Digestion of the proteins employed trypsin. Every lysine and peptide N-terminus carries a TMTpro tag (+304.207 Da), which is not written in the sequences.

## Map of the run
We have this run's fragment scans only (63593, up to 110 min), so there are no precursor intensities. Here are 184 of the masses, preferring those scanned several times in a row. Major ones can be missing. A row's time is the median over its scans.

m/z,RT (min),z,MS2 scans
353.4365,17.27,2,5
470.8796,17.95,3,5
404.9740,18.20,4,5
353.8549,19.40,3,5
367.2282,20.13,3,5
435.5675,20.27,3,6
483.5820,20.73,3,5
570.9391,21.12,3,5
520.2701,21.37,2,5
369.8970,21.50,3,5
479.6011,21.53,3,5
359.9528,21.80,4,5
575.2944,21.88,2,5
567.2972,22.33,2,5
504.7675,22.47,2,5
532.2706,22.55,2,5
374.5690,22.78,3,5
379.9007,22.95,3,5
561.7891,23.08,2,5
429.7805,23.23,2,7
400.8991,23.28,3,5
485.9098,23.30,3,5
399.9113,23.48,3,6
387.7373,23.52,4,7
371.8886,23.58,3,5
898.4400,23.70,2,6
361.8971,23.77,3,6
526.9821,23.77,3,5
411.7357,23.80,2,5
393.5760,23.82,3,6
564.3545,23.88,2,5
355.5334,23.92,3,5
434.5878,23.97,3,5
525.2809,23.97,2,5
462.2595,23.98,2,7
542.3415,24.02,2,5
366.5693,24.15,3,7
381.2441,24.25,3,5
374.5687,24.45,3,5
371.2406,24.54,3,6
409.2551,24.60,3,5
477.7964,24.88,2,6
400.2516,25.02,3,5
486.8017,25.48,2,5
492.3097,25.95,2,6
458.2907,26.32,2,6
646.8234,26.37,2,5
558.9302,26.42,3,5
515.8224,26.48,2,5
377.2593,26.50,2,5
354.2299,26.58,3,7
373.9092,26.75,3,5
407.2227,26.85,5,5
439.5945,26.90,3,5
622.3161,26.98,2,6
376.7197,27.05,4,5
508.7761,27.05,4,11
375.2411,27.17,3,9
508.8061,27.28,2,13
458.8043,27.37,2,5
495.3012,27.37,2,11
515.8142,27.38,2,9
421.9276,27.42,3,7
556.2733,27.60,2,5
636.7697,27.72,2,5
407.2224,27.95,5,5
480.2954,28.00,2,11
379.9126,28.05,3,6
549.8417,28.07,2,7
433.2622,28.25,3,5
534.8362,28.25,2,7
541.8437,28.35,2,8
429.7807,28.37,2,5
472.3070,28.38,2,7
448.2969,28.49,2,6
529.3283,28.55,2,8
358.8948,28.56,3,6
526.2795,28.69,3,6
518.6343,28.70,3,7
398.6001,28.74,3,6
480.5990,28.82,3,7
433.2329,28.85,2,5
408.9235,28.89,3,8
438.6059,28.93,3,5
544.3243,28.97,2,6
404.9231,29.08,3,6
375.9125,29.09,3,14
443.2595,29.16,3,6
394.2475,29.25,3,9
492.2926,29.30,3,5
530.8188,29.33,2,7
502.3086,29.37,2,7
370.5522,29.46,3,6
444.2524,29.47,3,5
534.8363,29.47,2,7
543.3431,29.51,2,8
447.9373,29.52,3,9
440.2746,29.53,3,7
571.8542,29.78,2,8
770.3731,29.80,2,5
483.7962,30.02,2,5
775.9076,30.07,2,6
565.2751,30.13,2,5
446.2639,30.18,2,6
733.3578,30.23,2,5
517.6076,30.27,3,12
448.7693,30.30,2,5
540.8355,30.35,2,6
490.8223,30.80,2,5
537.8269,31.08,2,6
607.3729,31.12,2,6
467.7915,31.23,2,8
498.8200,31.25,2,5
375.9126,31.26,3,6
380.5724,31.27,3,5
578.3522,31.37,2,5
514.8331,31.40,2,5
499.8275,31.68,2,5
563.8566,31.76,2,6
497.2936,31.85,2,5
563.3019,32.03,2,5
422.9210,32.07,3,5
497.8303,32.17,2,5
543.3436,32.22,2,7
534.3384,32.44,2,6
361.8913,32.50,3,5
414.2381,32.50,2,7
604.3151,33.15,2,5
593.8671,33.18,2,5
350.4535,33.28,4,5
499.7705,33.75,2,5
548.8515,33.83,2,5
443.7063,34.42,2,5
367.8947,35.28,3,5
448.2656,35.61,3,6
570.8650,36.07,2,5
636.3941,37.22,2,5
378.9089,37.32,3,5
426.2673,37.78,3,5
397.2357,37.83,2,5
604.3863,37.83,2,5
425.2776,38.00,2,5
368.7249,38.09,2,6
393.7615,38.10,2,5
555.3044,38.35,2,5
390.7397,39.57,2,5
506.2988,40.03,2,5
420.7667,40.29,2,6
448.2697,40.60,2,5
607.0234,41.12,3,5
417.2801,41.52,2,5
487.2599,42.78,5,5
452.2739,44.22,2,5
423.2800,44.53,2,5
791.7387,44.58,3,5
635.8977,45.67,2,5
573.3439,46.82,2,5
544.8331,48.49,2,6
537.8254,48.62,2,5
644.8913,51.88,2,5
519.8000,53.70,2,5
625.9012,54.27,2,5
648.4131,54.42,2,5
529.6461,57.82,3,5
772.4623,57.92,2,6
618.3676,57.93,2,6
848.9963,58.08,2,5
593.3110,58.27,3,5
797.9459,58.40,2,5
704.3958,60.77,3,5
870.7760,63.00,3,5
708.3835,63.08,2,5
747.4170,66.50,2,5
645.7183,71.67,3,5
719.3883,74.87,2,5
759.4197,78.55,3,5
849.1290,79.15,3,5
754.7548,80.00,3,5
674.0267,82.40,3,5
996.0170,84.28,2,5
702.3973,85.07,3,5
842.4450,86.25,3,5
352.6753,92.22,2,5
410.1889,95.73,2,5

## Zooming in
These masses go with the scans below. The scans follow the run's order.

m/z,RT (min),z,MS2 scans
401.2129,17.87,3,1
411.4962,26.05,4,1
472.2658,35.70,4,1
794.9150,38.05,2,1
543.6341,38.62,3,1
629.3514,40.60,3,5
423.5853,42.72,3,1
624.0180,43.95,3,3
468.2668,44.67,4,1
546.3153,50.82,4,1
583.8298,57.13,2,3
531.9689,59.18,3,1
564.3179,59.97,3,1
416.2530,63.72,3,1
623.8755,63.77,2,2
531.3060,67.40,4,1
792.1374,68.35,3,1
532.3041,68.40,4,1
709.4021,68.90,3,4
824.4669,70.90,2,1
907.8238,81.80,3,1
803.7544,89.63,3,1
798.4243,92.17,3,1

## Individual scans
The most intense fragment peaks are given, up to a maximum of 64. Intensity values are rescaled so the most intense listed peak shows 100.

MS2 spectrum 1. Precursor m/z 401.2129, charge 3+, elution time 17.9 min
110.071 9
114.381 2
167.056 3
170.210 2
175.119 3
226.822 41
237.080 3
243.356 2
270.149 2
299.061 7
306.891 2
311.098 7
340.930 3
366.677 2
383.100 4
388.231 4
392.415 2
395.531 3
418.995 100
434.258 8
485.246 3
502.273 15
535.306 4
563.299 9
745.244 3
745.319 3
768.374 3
Peptide call: EEHNNVR - 0.99
Labelled peaks: {"110.071": "imm. H", "175.119": "y1", "388.231": "y3", "434.258": "b1", "485.246": "y4-NH3", "502.273": "y4", "535.306": "a2", "563.299": "b2", "768.374": "y6"}

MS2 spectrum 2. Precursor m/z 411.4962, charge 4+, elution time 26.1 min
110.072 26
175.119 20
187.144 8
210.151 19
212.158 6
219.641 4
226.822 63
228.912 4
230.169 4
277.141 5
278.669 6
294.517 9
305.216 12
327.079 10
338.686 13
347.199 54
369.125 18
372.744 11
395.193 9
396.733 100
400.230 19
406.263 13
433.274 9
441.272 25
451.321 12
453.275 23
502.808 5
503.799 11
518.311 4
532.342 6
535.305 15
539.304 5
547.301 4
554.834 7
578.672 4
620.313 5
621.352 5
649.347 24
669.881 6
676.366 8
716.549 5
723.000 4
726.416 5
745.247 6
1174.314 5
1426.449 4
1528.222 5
Peptide call: TENIHKHR - 0.99
Labelled peaks: {"110.072": "imm. H", "175.119": "y1", "294.517": "y4+++", "305.216": "cleaved tag", "372.744": "y3++", "406.263": "b1", "441.272": "y4++", "535.305": "b2", "554.834": "y6++", "621.352": "a3", "649.347": "b3", "726.416": "b7-NH3++"}

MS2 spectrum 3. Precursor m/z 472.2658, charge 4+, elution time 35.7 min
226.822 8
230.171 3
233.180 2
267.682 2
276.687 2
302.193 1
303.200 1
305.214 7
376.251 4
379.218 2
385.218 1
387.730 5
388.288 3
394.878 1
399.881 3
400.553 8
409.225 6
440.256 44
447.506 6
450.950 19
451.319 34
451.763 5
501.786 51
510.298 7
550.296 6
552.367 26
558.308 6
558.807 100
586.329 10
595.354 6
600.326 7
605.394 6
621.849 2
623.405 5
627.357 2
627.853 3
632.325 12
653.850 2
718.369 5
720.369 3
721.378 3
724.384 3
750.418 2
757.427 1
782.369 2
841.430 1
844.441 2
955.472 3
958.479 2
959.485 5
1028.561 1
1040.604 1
Peptide call: ANQRLDNM(+15.99)ATK - 0.99
Labelled peaks: {"267.682": "y2-H2O++", "276.687": "y2++", "303.200": "y3-H2O++", "305.214": "cleaved tag", "376.251": "b1", "379.218": "b4-NH3++", "385.218": "int. RLD", "387.730": "b4++", "451.319": "y1", "501.786": "b6++", "550.296": "b7-NH3++", "552.367": "y2", "558.807": "b7++", "605.394": "y3-H2O", "623.405": "y3", "632.325": "b8++", "718.369": "b10++", "757.427": "b4-NH3"}

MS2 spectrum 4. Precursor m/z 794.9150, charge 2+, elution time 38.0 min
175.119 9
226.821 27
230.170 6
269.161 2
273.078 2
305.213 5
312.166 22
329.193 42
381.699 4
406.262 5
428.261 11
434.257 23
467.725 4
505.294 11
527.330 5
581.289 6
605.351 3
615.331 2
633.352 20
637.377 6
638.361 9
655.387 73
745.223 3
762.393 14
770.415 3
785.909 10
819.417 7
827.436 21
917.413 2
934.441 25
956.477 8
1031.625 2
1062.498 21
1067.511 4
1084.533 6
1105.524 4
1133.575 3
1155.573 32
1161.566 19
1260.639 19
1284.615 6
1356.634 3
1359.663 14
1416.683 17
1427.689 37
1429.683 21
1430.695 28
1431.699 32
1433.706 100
Peptide call: EAQEGDQVVPGR - 0.99
Labelled peaks: {"175.119": "y1", "305.213": "cleaved tag", "312.166": "y3-NH3", "329.193": "y3", "406.262": "a1", "428.261": "y4", "434.257": "b1", "505.294": "b2", "527.330": "y5", "605.351": "a3", "633.352": "b3", "638.361": "y6-NH3", "655.387": "y6", "762.393": "b4", "770.415": "y7", "785.909": "parent-H2O++", "819.417": "b5", "827.436": "y8", "917.413": "b6-NH3", "934.441": "b6", "956.477": "y9", "1062.498": "b7", "1067.511": "y10-NH3", "1084.533": "y10", "1133.575": "a8", "1155.573": "y11", "1161.566": "b8", "1260.639": "b9"}

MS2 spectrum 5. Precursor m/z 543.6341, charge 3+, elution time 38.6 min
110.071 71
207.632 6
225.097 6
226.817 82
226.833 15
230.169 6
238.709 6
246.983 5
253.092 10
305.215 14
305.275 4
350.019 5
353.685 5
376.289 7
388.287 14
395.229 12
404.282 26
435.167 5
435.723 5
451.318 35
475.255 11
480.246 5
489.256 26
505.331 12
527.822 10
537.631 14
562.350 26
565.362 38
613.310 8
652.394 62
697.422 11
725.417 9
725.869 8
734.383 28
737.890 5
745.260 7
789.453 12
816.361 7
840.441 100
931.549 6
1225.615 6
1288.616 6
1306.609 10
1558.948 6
Peptide call: VTGYDHSNK - 0.99
Labelled peaks: {"110.071": "imm. H", "225.097": "int. HS", "253.092": "int. DH", "305.215": "cleaved tag", "376.289": "a1", "395.229": "y4++", "404.282": "b1", "451.318": "y1", "480.246": "b6-H2O++", "489.256": "b6++", "505.331": "b2", "537.631": "parent-H2O+++", "562.350": "b3", "565.362": "y2", "613.310": "y8++", "652.394": "y3", "697.422": "a4", "725.417": "b4", "789.453": "y4", "840.441": "b5", "1225.615": "y8"}

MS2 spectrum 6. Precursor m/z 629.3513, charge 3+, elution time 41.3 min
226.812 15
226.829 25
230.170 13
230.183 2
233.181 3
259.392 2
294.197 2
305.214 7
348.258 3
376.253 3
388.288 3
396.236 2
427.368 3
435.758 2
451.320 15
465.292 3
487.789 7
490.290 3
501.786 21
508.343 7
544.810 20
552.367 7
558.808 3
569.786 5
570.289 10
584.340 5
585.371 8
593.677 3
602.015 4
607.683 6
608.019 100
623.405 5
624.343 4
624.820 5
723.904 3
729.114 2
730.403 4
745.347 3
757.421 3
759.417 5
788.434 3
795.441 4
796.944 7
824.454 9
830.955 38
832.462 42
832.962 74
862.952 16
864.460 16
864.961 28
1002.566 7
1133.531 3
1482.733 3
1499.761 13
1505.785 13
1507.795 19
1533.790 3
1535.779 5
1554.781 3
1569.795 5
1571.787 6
The same neutral mass as scan 3, at another charge, but 6 min later. Shared peaks include that scan's b1, b6++, b7++, y1, y2 and y3.
Peptide call: ANQRLDNM(+15.99)ATK - 0.90
Labelled peaks: {"305.214": "cleaved tag", "348.258": "a1", "376.253": "b1", "435.758": "b5-NH3++", "451.320": "y1", "490.290": "b2", "501.786": "b6++", "552.367": "y2", "558.808": "b7++", "608.019": "parent-CH4SO+++", "623.405": "y3", "757.421": "b4-NH3", "1002.566": "b6"}

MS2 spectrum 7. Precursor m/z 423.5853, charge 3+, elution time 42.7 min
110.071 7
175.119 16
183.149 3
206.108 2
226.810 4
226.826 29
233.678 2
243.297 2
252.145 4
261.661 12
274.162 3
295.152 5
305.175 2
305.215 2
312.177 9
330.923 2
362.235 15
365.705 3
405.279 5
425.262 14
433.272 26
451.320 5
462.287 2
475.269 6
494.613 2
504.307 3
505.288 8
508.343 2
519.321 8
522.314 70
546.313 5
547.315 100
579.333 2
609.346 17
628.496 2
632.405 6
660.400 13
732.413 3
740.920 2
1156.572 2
Peptide call: GANLSPLHR - 0.99
Labelled peaks: {"110.071": "imm. H", "175.119": "y1", "261.661": "y4++", "295.152": "y2-NH3", "305.175": "y5++", "305.215": "cleaved tag", "312.177": "y2", "362.235": "b1", "405.279": "a2", "425.262": "y3", "433.272": "b2", "504.307": "y4-H2O", "505.288": "y4-NH3", "519.321": "a3", "522.314": "y4", "547.315": "b3", "609.346": "y5", "632.405": "a4", "660.400": "b4"}

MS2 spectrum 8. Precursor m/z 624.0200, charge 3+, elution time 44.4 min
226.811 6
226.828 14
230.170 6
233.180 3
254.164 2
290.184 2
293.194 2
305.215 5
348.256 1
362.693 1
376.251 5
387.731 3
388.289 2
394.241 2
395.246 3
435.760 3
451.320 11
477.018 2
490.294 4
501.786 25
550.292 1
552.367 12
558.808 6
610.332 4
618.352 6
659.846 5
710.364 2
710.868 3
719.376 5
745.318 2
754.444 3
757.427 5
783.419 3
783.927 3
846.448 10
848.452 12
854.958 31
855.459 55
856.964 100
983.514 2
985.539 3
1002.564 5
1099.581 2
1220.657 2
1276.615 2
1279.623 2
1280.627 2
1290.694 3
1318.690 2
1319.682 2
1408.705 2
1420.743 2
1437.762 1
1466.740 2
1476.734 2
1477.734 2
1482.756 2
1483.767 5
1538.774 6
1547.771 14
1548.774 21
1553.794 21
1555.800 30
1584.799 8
Against scan 6, the neutral mass is about 15.99 Da lighter. The peaks in common include scan 6's b1, b2, b6, b6++, b7++, y1 and y2.
Peptide call: ANQRLDNMATK - 0.99
Labelled peaks: {"305.215": "cleaved tag", "348.256": "a1", "376.251": "b1", "387.731": "b4++", "435.760": "b5-NH3++", "451.320": "y1", "490.294": "b2", "501.786": "b6++", "550.292": "b7-NH3++", "552.367": "y2", "558.808": "b7++", "618.352": "b3", "659.846": "b9++", "710.364": "b10++", "710.868": "b10++ iso1", "754.444": "y4", "757.427": "b4-NH3", "983.514": "y6", "985.539": "b6-NH3", "1002.564": "b6", "1099.581": "b7-NH3", "1290.694": "a9", "1318.690": "b9", "1319.682": "b9 iso1"}

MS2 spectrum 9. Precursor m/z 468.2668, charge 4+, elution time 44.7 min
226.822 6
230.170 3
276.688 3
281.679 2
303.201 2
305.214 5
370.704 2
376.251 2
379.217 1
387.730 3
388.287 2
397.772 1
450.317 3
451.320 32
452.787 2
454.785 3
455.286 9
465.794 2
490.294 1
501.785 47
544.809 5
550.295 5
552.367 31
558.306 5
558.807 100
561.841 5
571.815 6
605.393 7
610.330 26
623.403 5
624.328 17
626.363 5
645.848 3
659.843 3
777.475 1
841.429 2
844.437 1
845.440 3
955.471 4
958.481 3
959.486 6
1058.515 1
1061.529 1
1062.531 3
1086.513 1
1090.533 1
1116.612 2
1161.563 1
The same neutral mass as scan 8, in a different charge state and at about the same time. The peaks in common include that scan's b1, b2, b4++, b6++, b7++, b9++, y1 and y2.
Peptide call: ANQRLDNMATK - 0.99
Labelled peaks: {"276.688": "y2++", "303.201": "y3-H2O++", "305.214": "cleaved tag", "376.251": "b1", "379.217": "b4-NH3++", "387.730": "b4++", "451.320": "y1", "490.294": "b2", "501.785": "b6++", "550.295": "b7-NH3++", "552.367": "y2", "558.807": "b7++", "605.393": "y3-H2O", "623.403": "y3", "624.328": "b8++", "659.843": "b9++", "1116.612": "b7"}

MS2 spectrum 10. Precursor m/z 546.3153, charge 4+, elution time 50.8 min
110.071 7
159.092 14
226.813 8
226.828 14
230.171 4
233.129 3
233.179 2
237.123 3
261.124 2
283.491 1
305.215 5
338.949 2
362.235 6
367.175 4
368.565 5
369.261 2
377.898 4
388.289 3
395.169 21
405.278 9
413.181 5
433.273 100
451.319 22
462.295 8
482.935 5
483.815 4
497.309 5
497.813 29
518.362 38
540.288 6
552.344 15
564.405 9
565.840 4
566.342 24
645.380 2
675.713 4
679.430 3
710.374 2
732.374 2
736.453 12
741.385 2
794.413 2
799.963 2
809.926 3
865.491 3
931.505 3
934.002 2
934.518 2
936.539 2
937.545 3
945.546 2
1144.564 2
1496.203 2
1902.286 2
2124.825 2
Peptide call: KGQ(+0.98)AHWEGDIK - 0.95
Labelled peaks: {"110.071": "imm. H", "159.092": "imm. W", "305.215": "cleaved tag", "369.261": "b1++", "377.898": "b5+++", "395.169": "int. GQ(+0.98)AH", "451.319": "y1", "462.295": "b3++", "482.935": "b7+++", "497.813": "b4++", "540.288": "b9+++", "564.405": "y2", "566.342": "b5++", "679.430": "y3", "736.453": "y4", "809.926": "b9++", "865.491": "y5"}

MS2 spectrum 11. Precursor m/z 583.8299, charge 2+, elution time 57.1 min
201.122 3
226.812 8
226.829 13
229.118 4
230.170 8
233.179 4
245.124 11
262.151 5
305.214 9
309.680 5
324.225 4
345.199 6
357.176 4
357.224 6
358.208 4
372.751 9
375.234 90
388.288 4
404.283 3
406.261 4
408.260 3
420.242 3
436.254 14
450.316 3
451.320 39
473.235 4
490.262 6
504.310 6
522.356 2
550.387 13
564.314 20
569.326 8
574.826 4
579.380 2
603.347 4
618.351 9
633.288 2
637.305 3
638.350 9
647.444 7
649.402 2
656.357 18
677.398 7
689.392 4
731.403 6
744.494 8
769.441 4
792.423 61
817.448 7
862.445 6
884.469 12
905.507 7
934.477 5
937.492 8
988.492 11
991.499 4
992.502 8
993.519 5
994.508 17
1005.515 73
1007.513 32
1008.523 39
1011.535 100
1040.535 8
Peptide call: MQLDISR - 0.99
Labelled peaks: {"245.124": "y2-NH3", "262.151": "y2", "305.214": "cleaved tag", "357.176": "int. QLD", "357.224": "y3-H2O", "358.208": "y3-NH3", "375.234": "y3", "408.260": "a1", "436.254": "b1", "473.235": "y4-NH3", "490.262": "y4", "564.314": "b2", "574.826": "parent-H2O++", "603.347": "y5", "649.402": "a3", "677.398": "b3", "731.403": "y6", "792.423": "b4", "905.507": "b5"}

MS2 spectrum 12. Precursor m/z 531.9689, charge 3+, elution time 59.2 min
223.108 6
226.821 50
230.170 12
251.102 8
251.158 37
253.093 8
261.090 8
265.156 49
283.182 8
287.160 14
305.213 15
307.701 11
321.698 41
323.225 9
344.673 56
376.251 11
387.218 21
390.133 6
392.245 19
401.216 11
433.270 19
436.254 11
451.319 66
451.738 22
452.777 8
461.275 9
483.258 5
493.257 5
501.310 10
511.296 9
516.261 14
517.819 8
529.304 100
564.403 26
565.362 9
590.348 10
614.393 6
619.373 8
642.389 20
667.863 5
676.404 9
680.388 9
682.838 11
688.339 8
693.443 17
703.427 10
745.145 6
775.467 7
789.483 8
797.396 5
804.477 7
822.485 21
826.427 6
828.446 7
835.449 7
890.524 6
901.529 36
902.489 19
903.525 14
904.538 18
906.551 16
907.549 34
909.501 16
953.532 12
Peptide call: MHDLLDNK - 0.99
Labelled peaks: {"283.182": "y2++", "287.160": "b2++", "305.213": "cleaved tag", "344.673": "b3++", "401.216": "b4++", "436.254": "b1", "451.319": "y1", "511.296": "y6++", "565.362": "y2", "680.388": "y3", "688.339": "b3", "775.467": "y4-H2O", "906.551": "y5"}

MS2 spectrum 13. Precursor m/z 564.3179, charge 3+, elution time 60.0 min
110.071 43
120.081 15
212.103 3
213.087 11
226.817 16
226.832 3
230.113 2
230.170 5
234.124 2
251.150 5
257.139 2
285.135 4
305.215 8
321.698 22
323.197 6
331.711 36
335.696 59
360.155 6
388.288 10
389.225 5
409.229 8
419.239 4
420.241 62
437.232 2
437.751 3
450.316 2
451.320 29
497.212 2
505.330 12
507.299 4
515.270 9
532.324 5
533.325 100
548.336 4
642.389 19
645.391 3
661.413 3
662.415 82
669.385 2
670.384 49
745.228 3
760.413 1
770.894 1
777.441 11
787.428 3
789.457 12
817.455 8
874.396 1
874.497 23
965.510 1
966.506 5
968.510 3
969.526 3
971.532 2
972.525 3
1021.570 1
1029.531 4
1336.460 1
Peptide call: DIHFPDPNK - 0.99
Labelled peaks: {"110.071": "imm. H", "120.081": "imm. F", "212.103": "int. PN", "213.087": "int. PD", "251.150": "int. IH", "257.139": "int. HF-CO", "285.135": "int. HF", "305.215": "cleaved tag", "323.197": "y3-NH3++", "331.711": "y3++", "335.696": "b3++", "360.155": "int. FPD", "389.225": "y4++", "409.229": "b4++", "420.241": "b1", "437.751": "y5++", "451.320": "y1", "497.212": "int. HFPD", "505.330": "a2", "515.270": "b6++", "533.325": "b2", "548.336": "y2-NH3", "642.389": "a3", "645.391": "y3-NH3", "662.415": "y3", "670.384": "b3", "760.413": "y4-NH3", "777.441": "y4", "789.457": "a4", "817.455": "b4", "874.497": "y5", "1021.570": "y6", "1029.531": "b6"}

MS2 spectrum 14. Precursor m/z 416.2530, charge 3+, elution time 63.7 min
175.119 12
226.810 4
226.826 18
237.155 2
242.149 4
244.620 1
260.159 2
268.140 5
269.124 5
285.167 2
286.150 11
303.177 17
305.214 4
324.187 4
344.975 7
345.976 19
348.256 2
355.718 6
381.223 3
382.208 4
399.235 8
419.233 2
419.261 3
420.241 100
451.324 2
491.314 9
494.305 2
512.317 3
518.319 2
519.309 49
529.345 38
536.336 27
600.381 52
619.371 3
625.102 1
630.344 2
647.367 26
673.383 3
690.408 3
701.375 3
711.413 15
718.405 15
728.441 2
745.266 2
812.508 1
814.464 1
Peptide call: DVQALLQR - 0.99
Labelled peaks: {"175.119": "y1", "242.149": "int. LQ", "285.167": "y2-H2O", "286.150": "y2-NH3", "303.177": "y2", "305.214": "cleaved tag", "399.235": "y3-NH3", "420.241": "b1", "491.314": "a2", "512.317": "y4-NH3", "519.309": "b2", "529.345": "y4", "600.381": "y5", "619.371": "a3", "630.344": "b3-NH3", "647.367": "b3", "690.408": "a4", "701.375": "b4-NH3", "711.413": "y6-NH3", "718.405": "b4", "728.441": "y6", "814.464": "b5-NH3"}

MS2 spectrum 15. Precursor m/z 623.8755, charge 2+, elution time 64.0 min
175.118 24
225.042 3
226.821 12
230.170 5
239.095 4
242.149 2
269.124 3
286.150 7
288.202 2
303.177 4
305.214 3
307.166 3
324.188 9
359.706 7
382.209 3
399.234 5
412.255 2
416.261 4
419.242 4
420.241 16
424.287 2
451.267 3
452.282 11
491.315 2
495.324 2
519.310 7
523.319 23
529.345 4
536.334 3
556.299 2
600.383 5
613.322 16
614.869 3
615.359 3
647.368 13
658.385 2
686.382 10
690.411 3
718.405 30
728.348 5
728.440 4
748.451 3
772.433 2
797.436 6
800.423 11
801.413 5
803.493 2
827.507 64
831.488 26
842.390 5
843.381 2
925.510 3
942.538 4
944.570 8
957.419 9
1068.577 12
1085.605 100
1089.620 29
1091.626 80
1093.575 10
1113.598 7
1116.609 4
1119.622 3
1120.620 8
Same neutral mass as scan 14, at another charge and at about the same time. Shared peaks include that scan's b2, b3, b4, y1, y2, y4, y5 and y6.
Peptide call: DVQALLQR - 0.99
Labelled peaks: {"175.118": "y1", "286.150": "y2-NH3", "303.177": "y2", "305.214": "cleaved tag", "399.234": "y3-NH3", "412.255": "int. VQAL", "416.261": "y3", "420.241": "b1", "491.315": "a2", "519.310": "b2", "529.345": "y4", "600.383": "y5", "614.869": "parent-H2O++", "615.359": "parent-NH3++", "647.368": "b3", "690.411": "a4", "718.405": "b4", "728.440": "y6", "803.493": "a5", "827.507": "y7", "831.488": "b5", "944.570": "b6"}

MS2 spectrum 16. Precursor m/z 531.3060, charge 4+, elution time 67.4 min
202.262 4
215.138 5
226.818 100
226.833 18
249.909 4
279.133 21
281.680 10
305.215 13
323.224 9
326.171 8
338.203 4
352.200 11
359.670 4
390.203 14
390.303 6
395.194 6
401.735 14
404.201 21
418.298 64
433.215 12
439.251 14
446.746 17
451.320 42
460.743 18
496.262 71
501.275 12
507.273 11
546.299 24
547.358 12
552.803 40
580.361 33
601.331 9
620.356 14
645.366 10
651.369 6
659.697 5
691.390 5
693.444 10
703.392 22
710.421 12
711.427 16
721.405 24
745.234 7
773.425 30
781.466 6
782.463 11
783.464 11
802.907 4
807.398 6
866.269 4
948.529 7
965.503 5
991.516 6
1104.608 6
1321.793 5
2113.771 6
Peptide call: YSDHIALPVEIEK - 0.99
Labelled peaks: {"281.680": "y2-H2O++", "305.215": "cleaved tag", "326.171": "int. PVE", "395.194": "b4-H2O++", "404.201": "b4++", "439.251": "int. LPVE", "451.320": "y1", "460.743": "b5++", "496.262": "b6++", "552.803": "b7++", "580.361": "y2", "601.331": "b8++", "693.444": "y3", "807.398": "b4", "991.516": "b6", "1104.608": "b7"}
Further peaks fit a co-eluting peptide: SDLTVGAVLSGNR, charge 3, m/z 531.64; its peaks: y4 433.215, b2 507.273, y5 546.299, b3 620.356, y6 645.366, b4 721.405, y8 773.425, b7 948.529

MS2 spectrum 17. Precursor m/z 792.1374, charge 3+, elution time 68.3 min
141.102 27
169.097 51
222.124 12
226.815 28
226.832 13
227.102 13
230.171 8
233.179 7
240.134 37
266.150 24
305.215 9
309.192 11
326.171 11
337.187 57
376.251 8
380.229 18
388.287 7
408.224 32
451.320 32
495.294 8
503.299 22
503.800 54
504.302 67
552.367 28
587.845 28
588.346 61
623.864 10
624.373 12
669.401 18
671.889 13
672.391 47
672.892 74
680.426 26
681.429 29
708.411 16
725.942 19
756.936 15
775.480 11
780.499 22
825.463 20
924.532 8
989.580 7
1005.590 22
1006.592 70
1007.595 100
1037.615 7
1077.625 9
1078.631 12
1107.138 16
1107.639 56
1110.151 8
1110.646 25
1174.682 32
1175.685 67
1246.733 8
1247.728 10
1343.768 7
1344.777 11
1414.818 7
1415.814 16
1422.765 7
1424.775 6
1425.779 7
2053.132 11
Peptide call: AAKIESELVSSKAE - 0.90
Labelled peaks: {"305.215": "cleaved tag", "376.251": "b1", "669.401": "b7++", "725.942": "b8++", "775.480": "b9++", "825.463": "y5", "924.532": "y6", "1037.615": "y7"}

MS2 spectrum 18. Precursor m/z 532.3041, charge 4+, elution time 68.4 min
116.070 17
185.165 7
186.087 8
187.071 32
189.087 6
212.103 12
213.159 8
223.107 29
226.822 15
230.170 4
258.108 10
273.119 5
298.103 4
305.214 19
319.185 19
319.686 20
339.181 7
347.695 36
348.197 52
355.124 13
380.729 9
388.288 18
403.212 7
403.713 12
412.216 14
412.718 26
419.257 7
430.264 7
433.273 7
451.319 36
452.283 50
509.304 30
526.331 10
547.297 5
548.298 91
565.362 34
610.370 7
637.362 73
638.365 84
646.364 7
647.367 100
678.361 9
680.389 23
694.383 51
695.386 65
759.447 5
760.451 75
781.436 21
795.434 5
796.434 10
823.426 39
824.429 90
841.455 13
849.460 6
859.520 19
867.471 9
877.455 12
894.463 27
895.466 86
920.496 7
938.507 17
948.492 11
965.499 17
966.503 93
Peptide call: GADVLVLTSGQTDNK - 0.99
Labelled peaks: {"273.119": "int. SGQ", "305.214": "cleaved tag", "433.273": "b2", "451.319": "y1", "548.298": "b3", "565.362": "y2", "647.367": "b4", "680.389": "y3", "760.451": "b5", "781.436": "y4", "859.520": "b6"}

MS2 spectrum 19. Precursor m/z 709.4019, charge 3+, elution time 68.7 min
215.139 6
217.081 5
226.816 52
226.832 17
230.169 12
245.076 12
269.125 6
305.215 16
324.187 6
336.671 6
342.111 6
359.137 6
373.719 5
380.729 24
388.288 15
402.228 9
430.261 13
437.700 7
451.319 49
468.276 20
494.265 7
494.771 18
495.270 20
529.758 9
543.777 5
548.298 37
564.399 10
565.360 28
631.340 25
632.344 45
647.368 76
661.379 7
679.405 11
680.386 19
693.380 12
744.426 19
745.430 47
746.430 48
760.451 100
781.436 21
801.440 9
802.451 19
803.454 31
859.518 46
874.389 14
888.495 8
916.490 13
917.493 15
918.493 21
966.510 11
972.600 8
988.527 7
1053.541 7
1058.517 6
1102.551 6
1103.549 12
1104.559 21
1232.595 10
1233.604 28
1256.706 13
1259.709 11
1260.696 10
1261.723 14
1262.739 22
Same neutral mass as scan 18, in a different charge state and at about the same time. The peaks in common include that scan's b3, b4, b5, b6, y1, y2, y3 and y4.
Peptide call: GADVLVLTSGQTDNK - 0.99
Labelled peaks: {"305.215": "cleaved tag", "451.319": "y1", "548.298": "b3", "565.360": "y2", "647.368": "b4", "680.386": "y3", "760.451": "b5", "781.436": "y4", "859.518": "b6", "966.510": "y6", "972.600": "b7", "1053.541": "y7"}

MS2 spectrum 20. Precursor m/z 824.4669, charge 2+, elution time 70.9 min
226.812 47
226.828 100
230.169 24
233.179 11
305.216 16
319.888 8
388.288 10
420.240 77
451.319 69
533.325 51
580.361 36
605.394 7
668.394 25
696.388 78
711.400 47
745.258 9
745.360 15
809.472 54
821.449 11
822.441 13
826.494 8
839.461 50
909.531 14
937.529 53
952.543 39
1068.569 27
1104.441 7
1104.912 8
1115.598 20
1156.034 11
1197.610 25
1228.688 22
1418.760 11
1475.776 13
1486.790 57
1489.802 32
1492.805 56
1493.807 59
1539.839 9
Peptide call: DLYLQMEK - 0.99
Labelled peaks: {"305.216": "cleaved tag", "420.240": "b1", "451.319": "y1", "533.325": "b2", "580.361": "y2", "668.394": "a3", "696.388": "b3", "711.400": "y3", "809.472": "b4", "821.449": "y4-H2O", "822.441": "y4-NH3", "839.461": "y4", "909.531": "a5", "937.529": "b5", "952.543": "y5", "1068.569": "b6", "1115.598": "y6", "1197.610": "b7", "1228.688": "y7"}

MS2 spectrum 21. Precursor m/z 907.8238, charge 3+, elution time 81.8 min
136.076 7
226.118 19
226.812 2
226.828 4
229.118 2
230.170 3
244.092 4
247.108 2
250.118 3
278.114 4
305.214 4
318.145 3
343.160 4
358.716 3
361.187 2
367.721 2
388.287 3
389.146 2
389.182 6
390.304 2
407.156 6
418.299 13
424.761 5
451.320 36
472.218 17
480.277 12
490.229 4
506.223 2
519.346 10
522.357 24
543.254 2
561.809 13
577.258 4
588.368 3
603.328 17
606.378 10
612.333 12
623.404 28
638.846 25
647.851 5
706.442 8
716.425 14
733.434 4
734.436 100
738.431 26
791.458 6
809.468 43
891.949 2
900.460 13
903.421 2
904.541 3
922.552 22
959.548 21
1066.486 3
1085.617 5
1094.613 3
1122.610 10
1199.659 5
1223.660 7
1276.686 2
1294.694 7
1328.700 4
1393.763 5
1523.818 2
Peptide call: ITSQPQYTAVENYIADTAK - 0.99
Labelled peaks: {"136.076": "imm. Y", "226.118": "int. QP", "229.118": "int. VE", "244.092": "int. EN", "250.118": "int. NY-CO", "278.114": "int. NY", "305.214": "cleaved tag", "343.160": "int. VEN", "389.146": "int. ENY-H2O", "389.182": "int. PQY", "390.304": "a1", "407.156": "int. ENY", "418.299": "b1", "451.320": "y1", "490.229": "int. PQYT", "506.223": "int. VENY", "519.346": "b2", "522.357": "y2", "588.368": "b3-H2O", "606.378": "b3", "623.404": "y3", "706.442": "a4", "716.425": "b4-H2O", "734.436": "b4", "738.431": "y4", "791.458": "y5-H2O", "809.468": "y5", "904.541": "y6-H2O", "922.552": "y6", "959.548": "b6", "1085.617": "y7", "1094.613": "a7", "1122.610": "b7", "1199.659": "y8", "1223.660": "b8", "1276.686": "b9-H2O", "1294.694": "b9", "1328.700": "y9", "1393.763": "b10"}

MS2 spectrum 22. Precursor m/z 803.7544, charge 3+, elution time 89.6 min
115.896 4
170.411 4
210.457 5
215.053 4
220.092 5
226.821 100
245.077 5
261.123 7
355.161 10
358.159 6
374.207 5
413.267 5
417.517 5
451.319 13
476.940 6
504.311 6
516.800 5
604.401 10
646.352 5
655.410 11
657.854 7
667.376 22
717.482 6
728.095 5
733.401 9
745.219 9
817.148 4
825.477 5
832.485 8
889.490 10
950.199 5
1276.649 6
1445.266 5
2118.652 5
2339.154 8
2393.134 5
Peptide call: TVVLDEADEMLSM(+15.99)GFK - 0.80 or TVVLDEADEM(+15.99)LSMGFK - 0.05
The fragments leave the site open.
Labelled peaks (first sequence): {"451.319": "y1", "604.401": "b3", "655.410": "y3", "717.482": "b4", "825.477": "y5-CH4SO", "889.490": "y5", "1276.649": "b9"}

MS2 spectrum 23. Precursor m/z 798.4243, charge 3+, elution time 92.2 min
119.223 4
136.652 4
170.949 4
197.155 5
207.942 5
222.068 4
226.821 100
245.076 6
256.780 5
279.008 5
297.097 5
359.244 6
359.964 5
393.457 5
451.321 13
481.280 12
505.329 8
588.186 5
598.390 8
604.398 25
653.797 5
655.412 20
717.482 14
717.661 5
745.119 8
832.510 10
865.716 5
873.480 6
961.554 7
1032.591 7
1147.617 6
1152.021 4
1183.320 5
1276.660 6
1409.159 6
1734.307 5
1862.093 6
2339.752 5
Peptide call: TVVLDEADEMLSMGFK - 0.99
Labelled peaks: {"451.321": "y1", "505.329": "b2", "598.390": "y2", "604.398": "b3", "655.412": "y3", "717.482": "b4", "832.510": "b5", "873.480": "y5", "961.554": "b6", "1032.591": "b7", "1147.617": "b8", "1276.660": "b9"}

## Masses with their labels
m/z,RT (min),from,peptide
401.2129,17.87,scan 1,EEHNNVR
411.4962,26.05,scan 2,TENIHKHR
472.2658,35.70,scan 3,ANQRLDNM(+15.99)ATK
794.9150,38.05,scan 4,EAQEGDQVVPGR
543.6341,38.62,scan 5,VTGYDHSNK
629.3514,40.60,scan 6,ANQRLDNM(+15.99)ATK
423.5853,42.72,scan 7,GANLSPLHR
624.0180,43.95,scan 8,ANQRLDNMATK
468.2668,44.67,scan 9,ANQRLDNMATK
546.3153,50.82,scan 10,KGQ(+0.98)AHWEGDIK
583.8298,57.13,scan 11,MQLDISR
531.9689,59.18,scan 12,MHDLLDNK
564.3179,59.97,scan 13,DIHFPDPNK
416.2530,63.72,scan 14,DVQALLQR
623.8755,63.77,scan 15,DVQALLQR
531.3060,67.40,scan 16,YSDHIALPVEIEK
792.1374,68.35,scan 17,AAKIESELVSSKAE
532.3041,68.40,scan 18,GADVLVLTSGQTDNK
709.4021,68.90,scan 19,GADVLVLTSGQTDNK
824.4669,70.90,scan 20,DLYLQMEK
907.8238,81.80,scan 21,ITSQPQYTAVENYIADTAK
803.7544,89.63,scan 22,TVVLDEADEMLSM(+15.99)GFK (site uncertain)
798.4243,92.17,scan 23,TVVLDEADEMLSMGFK